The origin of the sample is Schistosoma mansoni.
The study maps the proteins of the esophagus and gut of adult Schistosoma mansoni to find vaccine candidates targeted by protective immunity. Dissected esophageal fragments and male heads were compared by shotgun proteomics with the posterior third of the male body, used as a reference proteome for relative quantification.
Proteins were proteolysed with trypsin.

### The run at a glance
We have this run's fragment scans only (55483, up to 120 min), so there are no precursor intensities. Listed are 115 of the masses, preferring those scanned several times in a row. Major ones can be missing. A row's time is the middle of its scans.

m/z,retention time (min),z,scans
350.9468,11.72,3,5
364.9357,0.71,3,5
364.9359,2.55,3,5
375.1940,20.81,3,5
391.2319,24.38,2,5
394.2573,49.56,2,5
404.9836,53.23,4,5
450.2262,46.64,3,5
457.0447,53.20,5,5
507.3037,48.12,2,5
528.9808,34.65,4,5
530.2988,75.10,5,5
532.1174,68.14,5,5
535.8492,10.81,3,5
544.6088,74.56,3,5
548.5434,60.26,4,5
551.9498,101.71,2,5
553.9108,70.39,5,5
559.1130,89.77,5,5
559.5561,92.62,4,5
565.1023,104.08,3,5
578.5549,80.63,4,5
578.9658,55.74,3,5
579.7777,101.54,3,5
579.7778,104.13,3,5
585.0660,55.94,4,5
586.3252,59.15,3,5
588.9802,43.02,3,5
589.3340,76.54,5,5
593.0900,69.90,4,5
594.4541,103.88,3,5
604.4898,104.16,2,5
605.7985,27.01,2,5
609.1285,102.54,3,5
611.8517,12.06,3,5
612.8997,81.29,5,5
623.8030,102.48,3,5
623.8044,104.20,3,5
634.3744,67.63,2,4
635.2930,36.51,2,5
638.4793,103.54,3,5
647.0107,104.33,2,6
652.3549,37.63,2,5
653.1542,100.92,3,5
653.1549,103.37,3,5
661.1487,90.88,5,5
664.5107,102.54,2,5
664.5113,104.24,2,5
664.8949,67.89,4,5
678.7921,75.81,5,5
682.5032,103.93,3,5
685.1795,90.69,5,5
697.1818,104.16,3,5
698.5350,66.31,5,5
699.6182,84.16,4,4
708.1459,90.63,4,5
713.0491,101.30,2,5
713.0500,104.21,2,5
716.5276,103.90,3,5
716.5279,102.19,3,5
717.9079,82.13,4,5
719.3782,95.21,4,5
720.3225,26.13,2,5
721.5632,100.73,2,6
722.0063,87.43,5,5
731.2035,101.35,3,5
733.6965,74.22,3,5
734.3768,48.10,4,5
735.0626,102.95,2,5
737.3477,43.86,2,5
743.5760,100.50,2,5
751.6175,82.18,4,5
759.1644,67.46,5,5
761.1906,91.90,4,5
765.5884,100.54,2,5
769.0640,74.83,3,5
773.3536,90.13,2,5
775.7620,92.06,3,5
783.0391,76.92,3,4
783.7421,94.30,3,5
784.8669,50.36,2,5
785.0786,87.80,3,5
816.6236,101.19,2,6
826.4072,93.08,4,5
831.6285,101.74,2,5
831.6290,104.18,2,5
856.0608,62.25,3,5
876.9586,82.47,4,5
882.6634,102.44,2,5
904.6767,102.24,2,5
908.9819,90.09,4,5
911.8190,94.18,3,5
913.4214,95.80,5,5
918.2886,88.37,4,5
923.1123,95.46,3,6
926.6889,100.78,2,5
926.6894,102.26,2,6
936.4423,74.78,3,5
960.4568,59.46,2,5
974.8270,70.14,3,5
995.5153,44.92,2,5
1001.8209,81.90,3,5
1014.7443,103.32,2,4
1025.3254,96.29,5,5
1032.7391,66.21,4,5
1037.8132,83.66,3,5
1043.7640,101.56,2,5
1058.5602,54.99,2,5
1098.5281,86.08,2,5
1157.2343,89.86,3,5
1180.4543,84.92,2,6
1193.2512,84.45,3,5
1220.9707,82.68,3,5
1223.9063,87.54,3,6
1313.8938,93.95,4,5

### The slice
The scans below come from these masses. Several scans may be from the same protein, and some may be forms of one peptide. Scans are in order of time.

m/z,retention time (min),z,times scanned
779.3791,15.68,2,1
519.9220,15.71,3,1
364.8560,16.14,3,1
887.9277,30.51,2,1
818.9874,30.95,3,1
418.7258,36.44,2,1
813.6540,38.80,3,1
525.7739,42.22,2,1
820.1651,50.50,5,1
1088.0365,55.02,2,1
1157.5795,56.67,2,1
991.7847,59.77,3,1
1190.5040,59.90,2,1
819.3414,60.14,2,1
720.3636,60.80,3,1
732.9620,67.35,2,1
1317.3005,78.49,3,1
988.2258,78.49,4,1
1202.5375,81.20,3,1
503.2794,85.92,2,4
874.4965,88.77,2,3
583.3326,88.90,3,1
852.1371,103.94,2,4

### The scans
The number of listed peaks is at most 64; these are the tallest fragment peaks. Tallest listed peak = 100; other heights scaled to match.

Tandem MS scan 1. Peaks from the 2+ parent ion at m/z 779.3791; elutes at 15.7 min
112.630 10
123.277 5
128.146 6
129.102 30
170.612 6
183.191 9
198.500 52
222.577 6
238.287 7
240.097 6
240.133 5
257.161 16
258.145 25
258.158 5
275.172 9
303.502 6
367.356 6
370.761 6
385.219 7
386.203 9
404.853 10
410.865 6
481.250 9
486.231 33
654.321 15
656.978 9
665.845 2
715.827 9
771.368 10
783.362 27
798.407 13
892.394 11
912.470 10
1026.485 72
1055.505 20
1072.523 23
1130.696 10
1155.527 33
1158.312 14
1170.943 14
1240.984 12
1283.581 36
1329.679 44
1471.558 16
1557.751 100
Best match: (ac)-ADTRPAEKDEQQK
P(correct): 99%
From: Y-box binding protein (Q27277)
Identified fragments:
  129.102 y1-H2O+
  257.161 y2-H2O+
  258.145 y2-NH3+
  258.158 internal TR
  275.172 y2+
  385.219 y3-H2O+
  386.203 y3-NH3+
  486.231 b4+
  654.321 b6+
  783.362 b7+
  1026.485 b9+
  1055.505 y9-NH3+
  1072.523 y9+
  1155.527 b10+
  1283.581 b11+
  1329.679 y11+
  1557.751 precursor+

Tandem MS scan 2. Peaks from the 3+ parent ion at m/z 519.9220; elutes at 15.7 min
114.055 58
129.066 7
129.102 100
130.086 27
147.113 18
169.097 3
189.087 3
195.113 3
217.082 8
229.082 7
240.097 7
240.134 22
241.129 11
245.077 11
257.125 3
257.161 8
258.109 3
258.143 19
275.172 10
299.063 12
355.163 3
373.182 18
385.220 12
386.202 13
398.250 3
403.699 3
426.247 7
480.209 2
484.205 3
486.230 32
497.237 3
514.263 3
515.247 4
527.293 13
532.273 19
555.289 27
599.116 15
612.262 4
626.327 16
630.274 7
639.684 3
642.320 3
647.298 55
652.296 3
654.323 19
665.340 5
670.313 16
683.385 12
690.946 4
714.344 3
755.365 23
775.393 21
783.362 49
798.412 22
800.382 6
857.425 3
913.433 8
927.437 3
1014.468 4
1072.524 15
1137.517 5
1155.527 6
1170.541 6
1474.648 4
Same neutral mass as scan 1, at another charge and at about the same time. The peaks in common include scan 1's b4+, b6+, b7+, b10+, y2+ and y9+.
Best match: (ac)-ADTRPAEKDEQQK
P(correct): 99%
From: Y-box binding protein (Q27277)
Identified fragments:
  114.055 b1+
  129.102 y1-H2O+
  130.086 y1-NH3+
  147.113 y1+
  169.097 internal PA
  189.087 internal DT-CO
  217.082 internal DT
  229.082 b2+
  240.097 internal EQ-H2O
  245.077 internal DE
  257.125 internal QQ
  257.161 y2-H2O+
  258.109 internal EQ
  258.143 y2-NH3+
  275.172 y2+
  373.182 internal DTR
  385.220 y3-H2O+
  386.202 y3-NH3+
  426.247 internal TRPA
  486.230 b4+
  514.263 y4-H2O+
  515.247 y4-NH3+
  532.273 y4+
  626.327 a6+
  630.274 y5-NH3+
  647.298 y5+
  654.323 b6+
  665.340 y11++
  714.344 y12-NH3++
  755.365 a7+
  775.393 y6+
  783.362 b7+
  1072.524 y9+
  1137.517 b10-H2O+
  1155.527 b10+

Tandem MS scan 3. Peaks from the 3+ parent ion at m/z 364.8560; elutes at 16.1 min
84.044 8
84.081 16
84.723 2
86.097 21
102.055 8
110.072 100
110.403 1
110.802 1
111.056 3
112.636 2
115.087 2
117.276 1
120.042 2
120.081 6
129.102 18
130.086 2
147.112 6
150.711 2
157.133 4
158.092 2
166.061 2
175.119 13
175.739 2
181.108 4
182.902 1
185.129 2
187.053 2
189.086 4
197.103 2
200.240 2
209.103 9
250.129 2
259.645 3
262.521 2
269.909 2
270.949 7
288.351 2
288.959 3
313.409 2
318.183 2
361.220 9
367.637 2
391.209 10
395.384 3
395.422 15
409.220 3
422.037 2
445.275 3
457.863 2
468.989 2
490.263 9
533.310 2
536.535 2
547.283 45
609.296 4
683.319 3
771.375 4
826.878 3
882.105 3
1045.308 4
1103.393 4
Best match: HALSHGESVR
P(correct): 99%
From: Nicotinamide-nucleotide adenylyltransferase (A0A3Q0KKL9)
Identified fragments:
  84.044 imm E-H2O
  86.097 imm L/I
  102.055 imm E
  110.072 imm H
  157.133 internal AL-CO
  158.092 y1-NH3+
  175.119 y1+
  181.108 a2+
  185.129 internal AL
  209.103 b2+
  361.220 y3+
  391.209 b4-H2O+
  409.220 b4+
  490.263 y4+
  547.283 y5+
  771.375 y7+

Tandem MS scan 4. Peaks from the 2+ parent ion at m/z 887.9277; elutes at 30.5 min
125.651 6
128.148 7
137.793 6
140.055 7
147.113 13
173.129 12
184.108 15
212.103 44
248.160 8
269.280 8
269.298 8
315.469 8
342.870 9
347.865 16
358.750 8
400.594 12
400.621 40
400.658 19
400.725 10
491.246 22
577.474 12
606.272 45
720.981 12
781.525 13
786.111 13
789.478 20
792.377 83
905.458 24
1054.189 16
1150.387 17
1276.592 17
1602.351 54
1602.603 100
Best match: VTPNSENQLSVDNETK
P(correct): 90%
From: Phosphatase 2a regulatory subunit-related (A0A3Q0KJ13)
Identified fragments:
  147.113 y1+
  173.129 a2+
  248.160 y2+
  491.246 y4+
  606.272 y5+
  792.377 y7+
  905.458 y8+
  1276.592 y11+

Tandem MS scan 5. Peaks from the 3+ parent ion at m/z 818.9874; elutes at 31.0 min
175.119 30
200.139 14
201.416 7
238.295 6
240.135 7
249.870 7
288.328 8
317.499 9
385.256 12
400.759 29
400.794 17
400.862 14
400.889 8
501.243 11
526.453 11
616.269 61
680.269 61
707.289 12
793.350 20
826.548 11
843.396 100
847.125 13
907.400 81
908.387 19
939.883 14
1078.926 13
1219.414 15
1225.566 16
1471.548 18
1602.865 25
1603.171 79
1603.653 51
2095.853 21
Best match: EKDNDDDDDDSNGINIDM(ox)NER
P(correct): 60%
From: Myb domain-containing protein (A0A3Q0KHA3), if the peptide is right
Identified fragments:
  175.119 y1+
  240.135 b2-H2O+
  501.243 y4-CH4SO+
  616.269 y5-CH4SO+
  680.269 y5+
  793.350 y6+
  843.396 y7-CH4SO+
  907.400 y7+

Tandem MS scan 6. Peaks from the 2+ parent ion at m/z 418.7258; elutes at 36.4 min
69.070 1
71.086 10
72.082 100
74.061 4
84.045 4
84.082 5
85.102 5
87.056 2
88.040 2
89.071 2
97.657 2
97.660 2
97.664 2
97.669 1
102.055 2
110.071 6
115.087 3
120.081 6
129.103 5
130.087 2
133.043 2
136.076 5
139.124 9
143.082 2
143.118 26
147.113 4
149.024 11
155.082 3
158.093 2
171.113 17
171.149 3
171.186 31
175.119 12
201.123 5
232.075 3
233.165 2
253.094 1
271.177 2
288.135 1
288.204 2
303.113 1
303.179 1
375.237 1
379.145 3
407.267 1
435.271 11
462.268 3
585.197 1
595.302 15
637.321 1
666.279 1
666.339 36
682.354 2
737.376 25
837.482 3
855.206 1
Best match: VAAC(cam)FLR
P(correct): 99%
From: Putative phosphoglycolate/pyridoxal phosphate phosphatase (A0A3Q0KDU9)
Identified fragments:
  72.082 imm V
  115.087 internal AA-CO
  120.081 imm F
  133.043 imm C(cam)
  143.082 internal AA
  143.118 a2+
  158.093 y1-NH3+
  171.113 b2+
  175.119 y1+
  232.075 internal AC(cam)
  271.177 y2-NH3+
  288.204 y2+
  303.113 internal AAC(cam)
  379.145 internal AC(cam)F
  435.271 y3+
  595.302 y4+
  666.339 y5+
  737.376 y6+

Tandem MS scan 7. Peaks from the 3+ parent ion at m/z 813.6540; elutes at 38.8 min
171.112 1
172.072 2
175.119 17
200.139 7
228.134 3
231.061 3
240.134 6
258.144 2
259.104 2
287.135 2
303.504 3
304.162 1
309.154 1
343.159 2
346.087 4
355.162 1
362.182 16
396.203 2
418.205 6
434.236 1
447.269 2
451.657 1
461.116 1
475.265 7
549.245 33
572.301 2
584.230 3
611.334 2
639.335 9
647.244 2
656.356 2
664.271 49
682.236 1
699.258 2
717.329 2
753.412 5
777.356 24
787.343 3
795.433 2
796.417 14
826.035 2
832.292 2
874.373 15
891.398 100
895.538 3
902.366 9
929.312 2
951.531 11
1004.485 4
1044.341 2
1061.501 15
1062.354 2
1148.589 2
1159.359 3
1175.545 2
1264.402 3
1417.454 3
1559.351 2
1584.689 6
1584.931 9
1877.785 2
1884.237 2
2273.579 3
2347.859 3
Best match: EKDNDDDDDDSNGINIDMNER
P(correct): 99%
From: Myb domain-containing protein (A0A3Q0KHA3)
Identified fragments:
  171.112 internal GI
  172.072 internal NG
  175.119 y1+
  200.139 internal IN-CO
  228.134 internal IN
  231.061 internal DD
  240.134 b2-H2O+
  258.144 b2+
  259.104 internal SNG
  287.135 y2-NH3+
  304.162 y2+
  343.159 internal NID
  346.087 internal DDD
  355.162 b3-H2O+
  418.205 y3+
  461.116 internal DDDD
  549.245 y4+
  584.230 b5-H2O+
  647.244 y5-NH3+
  664.271 y5+
  699.258 b6-H2O+
  777.356 y6+
  832.292 b7+
  874.373 y7-NH3+
  891.398 y7+
  929.312 b8-H2O+
  1004.485 y8+
  1044.341 b9-H2O+
  1061.501 y9+
  1062.354 b9+
  1159.359 b10-H2O+
  1175.545 y10+
  1264.402 b11+
  1417.454 b13-H2O+

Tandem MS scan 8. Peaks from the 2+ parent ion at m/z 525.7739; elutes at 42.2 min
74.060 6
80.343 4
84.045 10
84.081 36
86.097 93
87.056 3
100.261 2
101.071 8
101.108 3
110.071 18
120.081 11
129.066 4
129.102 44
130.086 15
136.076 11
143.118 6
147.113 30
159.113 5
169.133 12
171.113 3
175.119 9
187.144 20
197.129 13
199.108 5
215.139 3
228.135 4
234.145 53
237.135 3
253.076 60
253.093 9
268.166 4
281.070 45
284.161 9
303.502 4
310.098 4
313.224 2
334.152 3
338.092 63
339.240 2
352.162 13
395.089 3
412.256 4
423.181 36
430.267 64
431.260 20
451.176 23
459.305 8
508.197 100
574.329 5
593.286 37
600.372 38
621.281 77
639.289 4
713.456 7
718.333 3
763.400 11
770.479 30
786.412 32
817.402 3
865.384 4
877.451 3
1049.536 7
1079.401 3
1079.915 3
Best match: C(pyrocam)HGLGLPVSK
P(correct): 75%
From: Putative phosphoglycolate/pyridoxal phosphate phosphatase (A0A3Q0KDU9), if the peptide is right
Identified fragments:
  84.081 imm K-NH3
  86.097 imm L/I
  101.108 imm K
  110.071 imm H
  129.102 y1-H2O+
  130.086 y1-NH3+
  143.118 internal GL-CO
  147.113 y1+
  169.133 internal PV-CO
  171.113 internal GL
  197.129 internal PV
  228.135 internal GLG
  234.145 y2+
  253.076 a2+
  268.166 internal GLP
  281.070 b2+
  284.161 internal PVS
  310.098 a3+
  338.092 b3+
  412.256 y4-H2O+
  423.181 a4+
  430.267 y4+
  451.176 b4+
  508.197 b5+
  593.286 a6+
  600.372 y6+
  621.281 b6+
  713.456 y7+
  718.333 b7+
  770.479 y8+
  817.402 b8+

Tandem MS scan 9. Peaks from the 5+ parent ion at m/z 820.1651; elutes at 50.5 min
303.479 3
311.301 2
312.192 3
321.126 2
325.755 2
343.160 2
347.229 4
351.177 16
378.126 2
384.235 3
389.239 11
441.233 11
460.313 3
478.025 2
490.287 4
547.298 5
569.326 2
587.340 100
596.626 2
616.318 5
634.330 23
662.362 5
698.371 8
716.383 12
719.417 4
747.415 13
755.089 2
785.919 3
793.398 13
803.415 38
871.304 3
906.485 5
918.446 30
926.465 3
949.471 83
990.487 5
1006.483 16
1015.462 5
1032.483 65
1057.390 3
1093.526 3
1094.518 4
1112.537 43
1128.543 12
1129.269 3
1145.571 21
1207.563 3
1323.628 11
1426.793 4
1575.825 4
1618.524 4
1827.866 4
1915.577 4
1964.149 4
Best match: RNLYSISDYPNHEDDADDDDDKNMILNDSEPTIEK
P(correct): 90%
From: Myb domain-containing protein (A0A3Q0KHA3)
Identified fragments:
  312.192 internal PTI
  343.160 internal LND
  384.235 b3+
  389.239 y3+
  441.233 internal EPTI
  490.287 y4+
  547.298 b4+
  569.326 y5-H2O+
  587.340 y5+
  616.318 b5-H2O+
  634.330 b5+
  698.371 y6-H2O+
  716.383 y6+
  719.417 a6+
  747.415 b6+
  803.415 y7+
  918.446 y8+
  949.471 b8+
  1015.462 y9-NH3+
  1032.483 y9+
  1094.518 b9-H2O+
  1112.537 b9+
  1128.543 y10-NH3+
  1145.571 y10+
  1323.628 b11+

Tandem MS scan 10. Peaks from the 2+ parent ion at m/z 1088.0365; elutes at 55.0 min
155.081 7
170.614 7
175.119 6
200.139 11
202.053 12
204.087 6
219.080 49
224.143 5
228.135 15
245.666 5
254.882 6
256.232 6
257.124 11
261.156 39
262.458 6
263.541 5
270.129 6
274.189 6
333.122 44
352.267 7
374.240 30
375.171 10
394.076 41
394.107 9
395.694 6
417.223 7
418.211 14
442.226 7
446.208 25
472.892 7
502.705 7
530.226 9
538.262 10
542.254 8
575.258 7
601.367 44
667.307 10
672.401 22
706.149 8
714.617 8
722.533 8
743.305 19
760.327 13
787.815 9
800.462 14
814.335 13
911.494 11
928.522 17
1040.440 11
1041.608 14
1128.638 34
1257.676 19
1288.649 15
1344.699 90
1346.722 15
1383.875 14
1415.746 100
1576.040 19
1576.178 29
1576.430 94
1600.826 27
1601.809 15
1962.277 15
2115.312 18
Best match: AM(ox)NLENAASESIQQANLLNK
P(correct): 99%
From: Myb domain-containing protein (A0A3Q0KHA3)
Identified fragments:
  155.081 b2-CH4SO+
  200.139 internal NL-CO
  219.080 b2+
  228.135 internal NL
  257.124 internal QQ
  261.156 y2+
  333.122 b3+
  374.240 y3+
  375.171 internal M(ox)NL
  418.211 a4+
  446.208 b4+
  601.367 y5+
  672.401 y6+
  743.305 b7-NH3+
  760.327 b7+
  800.462 y7+
  814.335 b8-NH3+
  911.494 y8-NH3+
  928.522 y8+
  1041.608 y9+
  1128.638 y10+
  1257.676 y11+
  1344.699 y12+
  1415.746 y13+
  1600.826 y15+

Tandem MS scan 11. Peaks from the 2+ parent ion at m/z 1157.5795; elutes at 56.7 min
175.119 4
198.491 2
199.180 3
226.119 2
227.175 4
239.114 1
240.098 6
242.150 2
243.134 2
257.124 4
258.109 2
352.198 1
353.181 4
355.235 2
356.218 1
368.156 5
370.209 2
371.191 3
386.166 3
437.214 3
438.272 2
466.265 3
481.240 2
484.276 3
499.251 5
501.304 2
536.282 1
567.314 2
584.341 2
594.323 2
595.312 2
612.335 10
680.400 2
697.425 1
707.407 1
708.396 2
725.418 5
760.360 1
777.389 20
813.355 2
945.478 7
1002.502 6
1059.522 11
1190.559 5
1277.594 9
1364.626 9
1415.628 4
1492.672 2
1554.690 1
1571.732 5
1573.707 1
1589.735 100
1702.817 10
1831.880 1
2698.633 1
Best match: ILEQQLPQSSMGGPAPGSVFDR
P(correct): 99%
From: PDZ domain-containing protein (G4V895)
Identified fragments:
  175.119 y1+
  199.180 a2+
  226.119 internal PQ
  227.175 b2+
  240.098 internal EQ-H2O
  242.150 internal QL
  243.134 internal LE
  257.124 internal QQ
  258.109 internal EQ
  353.181 internal LEQ-H2O
  356.218 b3+
  368.156 internal EQQ-H2O
  370.209 internal QQL
  371.191 internal LEQ
  386.166 internal EQQ
  437.214 y3+
  466.265 b4-H2O+
  484.276 b4+
  499.251 internal LEQQ
  536.282 y4+
  584.341 a5+
  594.323 b5-H2O+
  595.312 b5-NH3+
  612.335 b5+
  697.425 a6+
  707.407 b6-H2O+
  708.396 b6-NH3+
  725.418 b6+
  760.360 y7-NH3+
  777.389 y7+
  945.478 y9+
  1002.502 y10+
  1059.522 y11+
  1190.559 y12+
  1277.594 y13+
  1364.626 y14+
  1492.672 y15+
  1571.732 y16-H2O+
  1589.735 y16+
  1702.817 y17+

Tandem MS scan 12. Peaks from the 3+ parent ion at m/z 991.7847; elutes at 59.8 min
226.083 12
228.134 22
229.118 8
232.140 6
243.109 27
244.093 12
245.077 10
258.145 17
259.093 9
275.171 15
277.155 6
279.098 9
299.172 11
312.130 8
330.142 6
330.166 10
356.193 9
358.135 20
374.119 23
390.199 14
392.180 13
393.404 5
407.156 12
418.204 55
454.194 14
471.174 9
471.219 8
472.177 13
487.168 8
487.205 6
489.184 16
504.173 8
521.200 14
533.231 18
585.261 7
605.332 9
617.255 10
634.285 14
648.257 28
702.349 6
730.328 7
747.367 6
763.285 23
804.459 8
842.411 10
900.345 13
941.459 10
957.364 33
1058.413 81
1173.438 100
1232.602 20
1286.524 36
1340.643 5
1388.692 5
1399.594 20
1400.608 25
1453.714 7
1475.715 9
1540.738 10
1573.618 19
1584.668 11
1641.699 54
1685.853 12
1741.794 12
Best match: INQDYLLDEEVGGQLIDTGHDDDNRE
P(correct): 99%
From: Myb domain-containing protein (A0A3Q0KHA3)
Identified fragments:
  228.134 b2+
  229.118 internal LD
  243.109 internal NQ
  244.093 internal QD
  245.077 internal DE
  259.093 internal EE
  277.155 internal YL
  279.098 internal DY
  299.172 internal GQL
  330.166 internal IDT
  356.193 b3+
  358.135 internal NQD
  374.119 internal DEE
  392.180 internal DYL
  407.156 internal QDY
  418.204 y3+
  454.194 b4-NH3+
  471.219 b4+
  487.205 internal LDEE
  521.200 y9-NH3++
  533.231 y4+
  617.255 b5-NH3+
  634.285 b5+
  648.257 y5+
  747.367 b6+
  763.285 y6+
  900.345 y7+
  957.364 y8+
  1058.413 y9+
  1173.438 y10+
  1286.524 y11+
  1641.699 y15+

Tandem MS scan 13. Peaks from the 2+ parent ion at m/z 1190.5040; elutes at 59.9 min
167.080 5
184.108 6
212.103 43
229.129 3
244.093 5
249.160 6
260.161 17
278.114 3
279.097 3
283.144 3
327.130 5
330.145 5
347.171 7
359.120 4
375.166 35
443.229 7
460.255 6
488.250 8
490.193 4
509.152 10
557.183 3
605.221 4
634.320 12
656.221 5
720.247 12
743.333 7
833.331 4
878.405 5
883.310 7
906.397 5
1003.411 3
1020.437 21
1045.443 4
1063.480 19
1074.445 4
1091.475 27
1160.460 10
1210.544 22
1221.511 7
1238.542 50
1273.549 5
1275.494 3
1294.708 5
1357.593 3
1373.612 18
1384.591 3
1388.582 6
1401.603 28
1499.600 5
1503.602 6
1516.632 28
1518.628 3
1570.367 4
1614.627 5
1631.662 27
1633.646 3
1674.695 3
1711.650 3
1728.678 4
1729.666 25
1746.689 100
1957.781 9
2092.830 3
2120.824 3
Best match: NEDLDRYNAFYDDDPNYIQ
P(correct): 99%
From: Neuropeptide-Like Protein (G4VFZ4)
Identified fragments:
  184.108 internal PN-CO
  212.103 internal PN
  244.093 b2+
  260.161 y2+
  278.114 internal YN
  279.097 internal YD
  327.130 internal DPN
  359.120 b3+
  375.166 internal PNY
  488.250 internal PNYI
  490.193 internal DPNY
  509.152 internal YDDD
  634.320 y5+
  743.333 b6+
  878.405 a7+
  906.397 b7+
  1003.411 b8-NH3+
  1020.437 b8+
  1063.480 a9+
  1074.445 b9-NH3+
  1091.475 b9+
  1210.544 a10+
  1221.511 b10-NH3+
  1238.542 b10+
  1373.612 a11+
  1384.591 b11-NH3+
  1401.603 b11+
  1499.600 b12-NH3+
  1516.632 b12+
  1614.627 b13-NH3+
  1631.662 b13+
  1728.678 b14-H2O+
  1729.666 b14-NH3+
  1746.689 b14+
  1957.781 b16+

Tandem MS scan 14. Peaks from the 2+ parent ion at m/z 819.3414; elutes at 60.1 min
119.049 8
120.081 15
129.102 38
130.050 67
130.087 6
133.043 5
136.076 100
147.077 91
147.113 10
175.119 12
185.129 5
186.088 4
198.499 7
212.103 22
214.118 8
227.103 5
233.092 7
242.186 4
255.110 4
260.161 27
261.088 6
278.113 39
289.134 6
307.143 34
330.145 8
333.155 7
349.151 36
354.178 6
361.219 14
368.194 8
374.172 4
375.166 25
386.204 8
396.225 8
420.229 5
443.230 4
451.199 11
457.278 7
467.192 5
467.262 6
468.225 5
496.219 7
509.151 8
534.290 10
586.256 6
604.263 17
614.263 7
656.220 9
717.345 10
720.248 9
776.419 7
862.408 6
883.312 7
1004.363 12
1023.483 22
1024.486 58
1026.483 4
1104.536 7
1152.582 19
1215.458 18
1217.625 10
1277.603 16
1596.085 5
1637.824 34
Relative to scan 13, the neutral mass is about 742.33 Da lighter. Shared peaks include scan 13's y2+. Moved by the same mass: that scan's b8+ to 278.113 (b2+ here), b9+ to 349.151 (b3+ here), b10+ to 496.219 (b4+ here), b14+ to 1004.363 (b8+ here), b16+ to 1215.458 (b10+ here).
Best match: YNAFYDDDPNYIQ
P(correct): 99%
From: Neuropeptide-Like Protein (G4VFZ4)
Identified fragments:
  120.081 imm F
  130.050 y1-NH3+
  136.076 imm Y
  147.077 y1+
  186.088 internal NA
  212.103 internal PN
  260.161 y2+
  261.088 b2-NH3+
  278.113 b2+
  333.155 internal NAF
  349.151 b3+
  375.166 internal PNY
  468.225 a4+
  496.219 b4+
  509.151 internal YDDD
  1004.363 b8+
  1215.458 b10+

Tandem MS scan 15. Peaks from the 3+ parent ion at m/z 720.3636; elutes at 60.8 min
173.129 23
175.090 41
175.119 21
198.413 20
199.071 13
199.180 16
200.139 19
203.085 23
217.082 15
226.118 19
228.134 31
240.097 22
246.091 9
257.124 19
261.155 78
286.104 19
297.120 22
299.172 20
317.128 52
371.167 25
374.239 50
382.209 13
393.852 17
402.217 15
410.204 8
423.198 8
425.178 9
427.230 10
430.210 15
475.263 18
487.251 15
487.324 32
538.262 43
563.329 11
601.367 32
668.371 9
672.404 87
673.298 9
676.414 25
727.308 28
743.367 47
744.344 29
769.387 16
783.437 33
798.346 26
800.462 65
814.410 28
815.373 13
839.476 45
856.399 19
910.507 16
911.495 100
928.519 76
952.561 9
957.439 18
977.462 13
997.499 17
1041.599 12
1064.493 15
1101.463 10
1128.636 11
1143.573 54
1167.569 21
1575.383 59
Against scan 10, this peptide measures about 15.99 Da lighter. Shared peaks include scan 10's y2+, y3+, y5+, y6+, y7+, y8+, y9+ and y10+. Shifted by that mass: scan 10's b2+ to 203.085, b3+ to 317.128, b4+ to 430.210.
Best match: AMNLENAASESIQQANLLNK
P(correct): 99%
From: Myb domain-containing protein (A0A3Q0KHA3)
Identified fragments:
  175.090 a2+
  199.071 internal SE-H2O
  200.139 internal NL-CO
  203.085 b2+
  217.082 internal SE
  228.134 internal NL
  246.091 internal MN
  257.124 internal QQ
  261.155 y2+
  299.172 internal ANL
  317.128 b3+
  374.239 y3+
  402.217 a4+
  427.230 internal QANL
  430.210 b4+
  487.324 y4+
  601.367 y5+
  672.404 y6+
  673.298 b6+
  727.308 b7-NH3+
  783.437 y7-NH3+
  798.346 b8-NH3+
  800.462 y7+
  815.373 b8+
  911.495 y8-NH3+
  928.519 y8+
  1041.599 y9+
  1128.636 y10+

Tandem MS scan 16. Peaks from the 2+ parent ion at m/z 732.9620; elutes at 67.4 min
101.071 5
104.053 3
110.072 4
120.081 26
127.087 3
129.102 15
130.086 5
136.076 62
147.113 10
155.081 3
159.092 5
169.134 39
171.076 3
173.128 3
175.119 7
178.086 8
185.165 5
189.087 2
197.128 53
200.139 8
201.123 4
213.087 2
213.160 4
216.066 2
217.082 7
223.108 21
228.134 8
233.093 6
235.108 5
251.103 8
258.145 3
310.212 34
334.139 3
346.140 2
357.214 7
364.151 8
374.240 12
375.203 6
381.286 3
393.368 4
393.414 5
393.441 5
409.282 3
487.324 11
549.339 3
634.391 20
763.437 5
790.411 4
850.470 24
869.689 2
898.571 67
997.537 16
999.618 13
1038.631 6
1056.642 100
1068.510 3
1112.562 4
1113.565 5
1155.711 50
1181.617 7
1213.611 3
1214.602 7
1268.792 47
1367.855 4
Best match: PVLVGTPSLILISR
P(correct): 99%
From: Phosphatase 2a regulatory subunit-related (A0A3Q0KJ13)
Identified fragments:
  169.134 a2+
  173.128 internal SL-CO
  175.119 y1+
  185.165 internal VL-CO
  197.128 b2+
  201.123 internal SL
  213.160 internal VL
  258.145 internal VGT
  310.212 b3+
  381.286 a4+
  409.282 b4+
  549.339 b6-H2O+
  898.571 y8+
  999.618 y9+
  1038.631 y10-H2O+
  1056.642 y10+
  1155.711 y11+
  1268.792 y12+
  1367.855 y13+

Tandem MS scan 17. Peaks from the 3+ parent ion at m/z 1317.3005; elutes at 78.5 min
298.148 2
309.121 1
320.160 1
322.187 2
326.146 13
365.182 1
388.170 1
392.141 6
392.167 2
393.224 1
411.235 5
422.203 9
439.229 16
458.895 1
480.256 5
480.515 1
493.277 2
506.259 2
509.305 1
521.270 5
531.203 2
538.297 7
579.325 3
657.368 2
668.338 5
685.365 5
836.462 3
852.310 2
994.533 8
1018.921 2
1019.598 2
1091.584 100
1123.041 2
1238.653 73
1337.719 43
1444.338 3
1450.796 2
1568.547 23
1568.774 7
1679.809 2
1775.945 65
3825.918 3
Best match: GTAYINNGAC(cam)FYATNEDAQLPGGNIVFPGTGSIVSAFR
P(correct): 90%
From: Putative phosphoglycolate/pyridoxal phosphate phosphatase (A0A3Q0KDU9)
Identified fragments:
  322.187 y2+
  326.146 internal PGGN
  393.224 y3+
  439.229 internal PGGNI
  480.256 y4+
  506.259 b5+
  538.297 internal PGGNIV
  579.325 y5+
  836.462 y8+
  994.533 y10+
  1091.584 y11+
  1238.653 y12+
  1337.719 y13+
  1450.796 y14+
  1775.945 y18+

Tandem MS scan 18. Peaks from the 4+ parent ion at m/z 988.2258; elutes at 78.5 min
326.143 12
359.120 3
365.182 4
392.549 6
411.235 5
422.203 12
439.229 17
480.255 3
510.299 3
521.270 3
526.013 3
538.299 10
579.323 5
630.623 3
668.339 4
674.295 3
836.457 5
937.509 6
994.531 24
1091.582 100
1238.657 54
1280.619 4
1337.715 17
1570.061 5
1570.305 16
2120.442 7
The same neutral mass as scan 17, at another charge and at about the same time. The peaks in common include scan 17's y4+, y5+, y8+, y10+, y11+, y12+ and y13+.
Best match: GTAYINNGAC(cam)FYATNEDAQLPGGNIVFPGTGSIVSAFR
P(correct): 60%
From: Putative phosphoglycolate/pyridoxal phosphate phosphatase (A0A3Q0KDU9), if the peptide is right
Identified fragments:
  326.143 internal PGGN
  359.120 internal NED
  439.229 internal PGGNI
  480.255 y4+
  538.299 internal PGGNIV
  579.323 y5+
  836.457 y8+
  937.509 y9+
  994.531 y10+
  1091.582 y11+
  1238.657 y12+
  1337.715 y13+

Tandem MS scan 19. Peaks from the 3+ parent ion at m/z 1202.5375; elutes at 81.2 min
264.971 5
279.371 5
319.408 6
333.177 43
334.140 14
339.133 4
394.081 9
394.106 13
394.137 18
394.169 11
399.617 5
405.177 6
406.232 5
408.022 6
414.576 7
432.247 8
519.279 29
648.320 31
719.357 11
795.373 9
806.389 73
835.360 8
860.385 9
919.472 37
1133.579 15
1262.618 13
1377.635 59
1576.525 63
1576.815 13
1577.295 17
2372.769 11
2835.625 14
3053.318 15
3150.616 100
Best match: DAFAYNLGIFNTGEDEGGEDIDEDVISAESVGEK
P(correct): 90%
From: PRKCA-binding protein (A0A3Q0KM64)
Identified fragments:
  333.177 y3+
  334.140 b3+
  405.177 b4+
  432.247 y4+
  519.279 y5+
  648.320 y6+
  719.357 y7+
  795.373 b7+
  806.389 y8+
  835.360 b8-NH3+
  919.472 y9+
  1133.579 y11+
  1262.618 y12+
  1377.635 y13+

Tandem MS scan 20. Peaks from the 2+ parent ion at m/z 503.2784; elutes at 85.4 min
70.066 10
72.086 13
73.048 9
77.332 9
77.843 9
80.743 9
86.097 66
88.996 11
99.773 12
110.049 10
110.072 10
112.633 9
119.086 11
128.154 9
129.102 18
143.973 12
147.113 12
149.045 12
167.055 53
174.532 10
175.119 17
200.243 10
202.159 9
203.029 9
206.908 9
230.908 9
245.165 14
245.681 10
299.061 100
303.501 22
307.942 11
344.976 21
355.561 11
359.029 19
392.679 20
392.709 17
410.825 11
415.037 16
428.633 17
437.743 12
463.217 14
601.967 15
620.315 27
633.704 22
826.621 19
Best match: unknown

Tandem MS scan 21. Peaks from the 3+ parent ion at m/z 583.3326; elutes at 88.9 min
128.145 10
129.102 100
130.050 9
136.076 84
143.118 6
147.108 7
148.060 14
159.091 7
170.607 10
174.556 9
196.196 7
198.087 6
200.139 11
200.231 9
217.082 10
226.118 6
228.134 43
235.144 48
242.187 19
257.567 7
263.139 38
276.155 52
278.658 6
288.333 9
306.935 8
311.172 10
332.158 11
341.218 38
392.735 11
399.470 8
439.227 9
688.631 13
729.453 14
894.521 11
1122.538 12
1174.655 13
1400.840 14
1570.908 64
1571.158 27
Best match: YVLQSVTDILNILKE
P(correct): 90%
From: Putative phosphoglycolate/pyridoxal phosphate phosphatase (A0A3Q0KDU9)
Identified fragments:
  130.050 y1-H2O+
  136.076 imm Y
  148.060 y1+
  235.144 a2+
  263.139 b2+
  276.155 y2+
  341.218 internal VLQ
  729.453 y6+

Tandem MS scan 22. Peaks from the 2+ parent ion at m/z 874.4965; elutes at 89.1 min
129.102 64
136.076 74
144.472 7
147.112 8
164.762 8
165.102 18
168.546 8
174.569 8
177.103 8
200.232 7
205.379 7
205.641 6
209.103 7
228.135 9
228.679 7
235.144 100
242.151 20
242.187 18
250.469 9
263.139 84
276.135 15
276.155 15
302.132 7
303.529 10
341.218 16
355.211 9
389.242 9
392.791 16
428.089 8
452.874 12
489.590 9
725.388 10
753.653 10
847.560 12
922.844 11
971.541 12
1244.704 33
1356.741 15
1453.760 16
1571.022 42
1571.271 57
Best match: YVLQSVTDILNILKE
P(correct): 90%
From: Putative phosphoglycolate/pyridoxal phosphate phosphatase (A0A3Q0KDU9)
Identified fragments:
  136.076 imm Y
  235.144 a2+
  263.139 b2+
  276.155 y2+
  341.218 internal VLQ
  389.242 y3+
  1244.704 y11+

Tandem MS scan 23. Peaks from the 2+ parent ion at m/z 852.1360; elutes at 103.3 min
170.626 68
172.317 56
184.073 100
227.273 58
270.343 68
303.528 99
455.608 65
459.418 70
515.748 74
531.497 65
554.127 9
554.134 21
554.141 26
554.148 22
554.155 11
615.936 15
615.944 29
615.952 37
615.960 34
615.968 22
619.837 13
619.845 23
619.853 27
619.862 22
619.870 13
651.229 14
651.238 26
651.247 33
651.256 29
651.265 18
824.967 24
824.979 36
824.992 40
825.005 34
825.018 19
Best match: unknown

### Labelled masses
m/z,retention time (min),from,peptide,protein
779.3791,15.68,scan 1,(ac)-ADTRPAEKDEQQK,Y-box binding protein (Q27277)
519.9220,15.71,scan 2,(ac)-ADTRPAEKDEQQK,Y-box binding protein (Q27277)
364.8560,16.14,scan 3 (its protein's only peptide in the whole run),HALSHGESVR,Nicotinamide-nucleotide adenylyltransferase (A0A3Q0KKL9) (rests on one peptide)
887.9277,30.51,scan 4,VTPNSENQLSVDNETK,Phosphatase 2a regulatory subunit-related (A0A3Q0KJ13)
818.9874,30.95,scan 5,EKDNDDDDDDSNGINIDM(ox)NER (uncertain),"Myb domain-containing protein (A0A3Q0KHA3), if the peptide is right"
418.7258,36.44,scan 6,VAAC(cam)FLR,Putative phosphoglycolate/pyridoxal phosphate phosphatase (A0A3Q0KDU9)
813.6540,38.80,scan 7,EKDNDDDDDDSNGINIDMNER,Myb domain-containing protein (A0A3Q0KHA3)
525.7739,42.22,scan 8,C(pyrocam)HGLGLPVSK (uncertain),"Putative phosphoglycolate/pyridoxal phosphate phosphatase (A0A3Q0KDU9), if the peptide is right"
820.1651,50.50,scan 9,RNLYSISDYPNHEDDADDDDDKNMILNDSEPTIEK,Myb domain-containing protein (A0A3Q0KHA3)
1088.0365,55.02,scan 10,AM(ox)NLENAASESIQQANLLNK,Myb domain-containing protein (A0A3Q0KHA3)
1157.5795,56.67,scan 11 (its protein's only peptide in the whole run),ILEQQLPQSSMGGPAPGSVFDR,PDZ domain-containing protein (G4V895) (rests on one peptide)
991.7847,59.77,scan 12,INQDYLLDEEVGGQLIDTGHDDDNRE,Myb domain-containing protein (A0A3Q0KHA3)
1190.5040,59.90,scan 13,NEDLDRYNAFYDDDPNYIQ,Neuropeptide-Like Protein (G4VFZ4)
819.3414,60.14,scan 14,YNAFYDDDPNYIQ,Neuropeptide-Like Protein (G4VFZ4)
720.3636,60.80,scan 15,AMNLENAASESIQQANLLNK,Myb domain-containing protein (A0A3Q0KHA3)
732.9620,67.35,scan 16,PVLVGTPSLILISR,Phosphatase 2a regulatory subunit-related (A0A3Q0KJ13)
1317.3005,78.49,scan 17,GTAYINNGAC(cam)FYATNEDAQLPGGNIVFPGTGSIVSAFR,Putative phosphoglycolate/pyridoxal phosphate phosphatase (A0A3Q0KDU9)
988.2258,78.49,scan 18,GTAYINNGAC(cam)FYATNEDAQLPGGNIVFPGTGSIVSAFR (uncertain),"Putative phosphoglycolate/pyridoxal phosphate phosphatase (A0A3Q0KDU9), if the peptide is right"
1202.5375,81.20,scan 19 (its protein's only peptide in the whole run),DAFAYNLGIFNTGEDEGGEDIDEDVISAESVGEK,PRKCA-binding protein (A0A3Q0KM64) (rests on one peptide)
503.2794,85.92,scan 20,unlabelled,-
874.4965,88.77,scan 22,YVLQSVTDILNILKE,Putative phosphoglycolate/pyridoxal phosphate phosphatase (A0A3Q0KDU9)
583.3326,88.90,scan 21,YVLQSVTDILNILKE,Putative phosphoglycolate/pyridoxal phosphate phosphatase (A0A3Q0KDU9)
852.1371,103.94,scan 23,unlabelled,-

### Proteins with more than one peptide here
- Scans 4 and 16: 2 peptides of Phosphatase 2a regulatory subunit-related (A0A3Q0KJ13). These scans cover residues 2-15 and 316-331 of its 988 residues.
- Scans 6, 17, 21 and 22: 3 peptides of Putative phosphoglycolate/pyridoxal phosphate phosphatase (A0A3Q0KDU9). These scans cover residues 83-89, 159-196 and 278-292 of its 292 residues. Scans 8 and 18 may belong here too.
- Scans 7, 9, 10, 12 and 15: 4 peptides of Myb domain-containing protein (A0A3Q0KHA3). These scans cover residues 116-135, 184-209, 232-266 and 360-380 of its 409 residues. Scan 5 may belong here too.
- Scans 13 and 14: 2 peptides of Neuropeptide-Like Protein (G4VFZ4). These scans cover residues 33-51 of its 73 residues.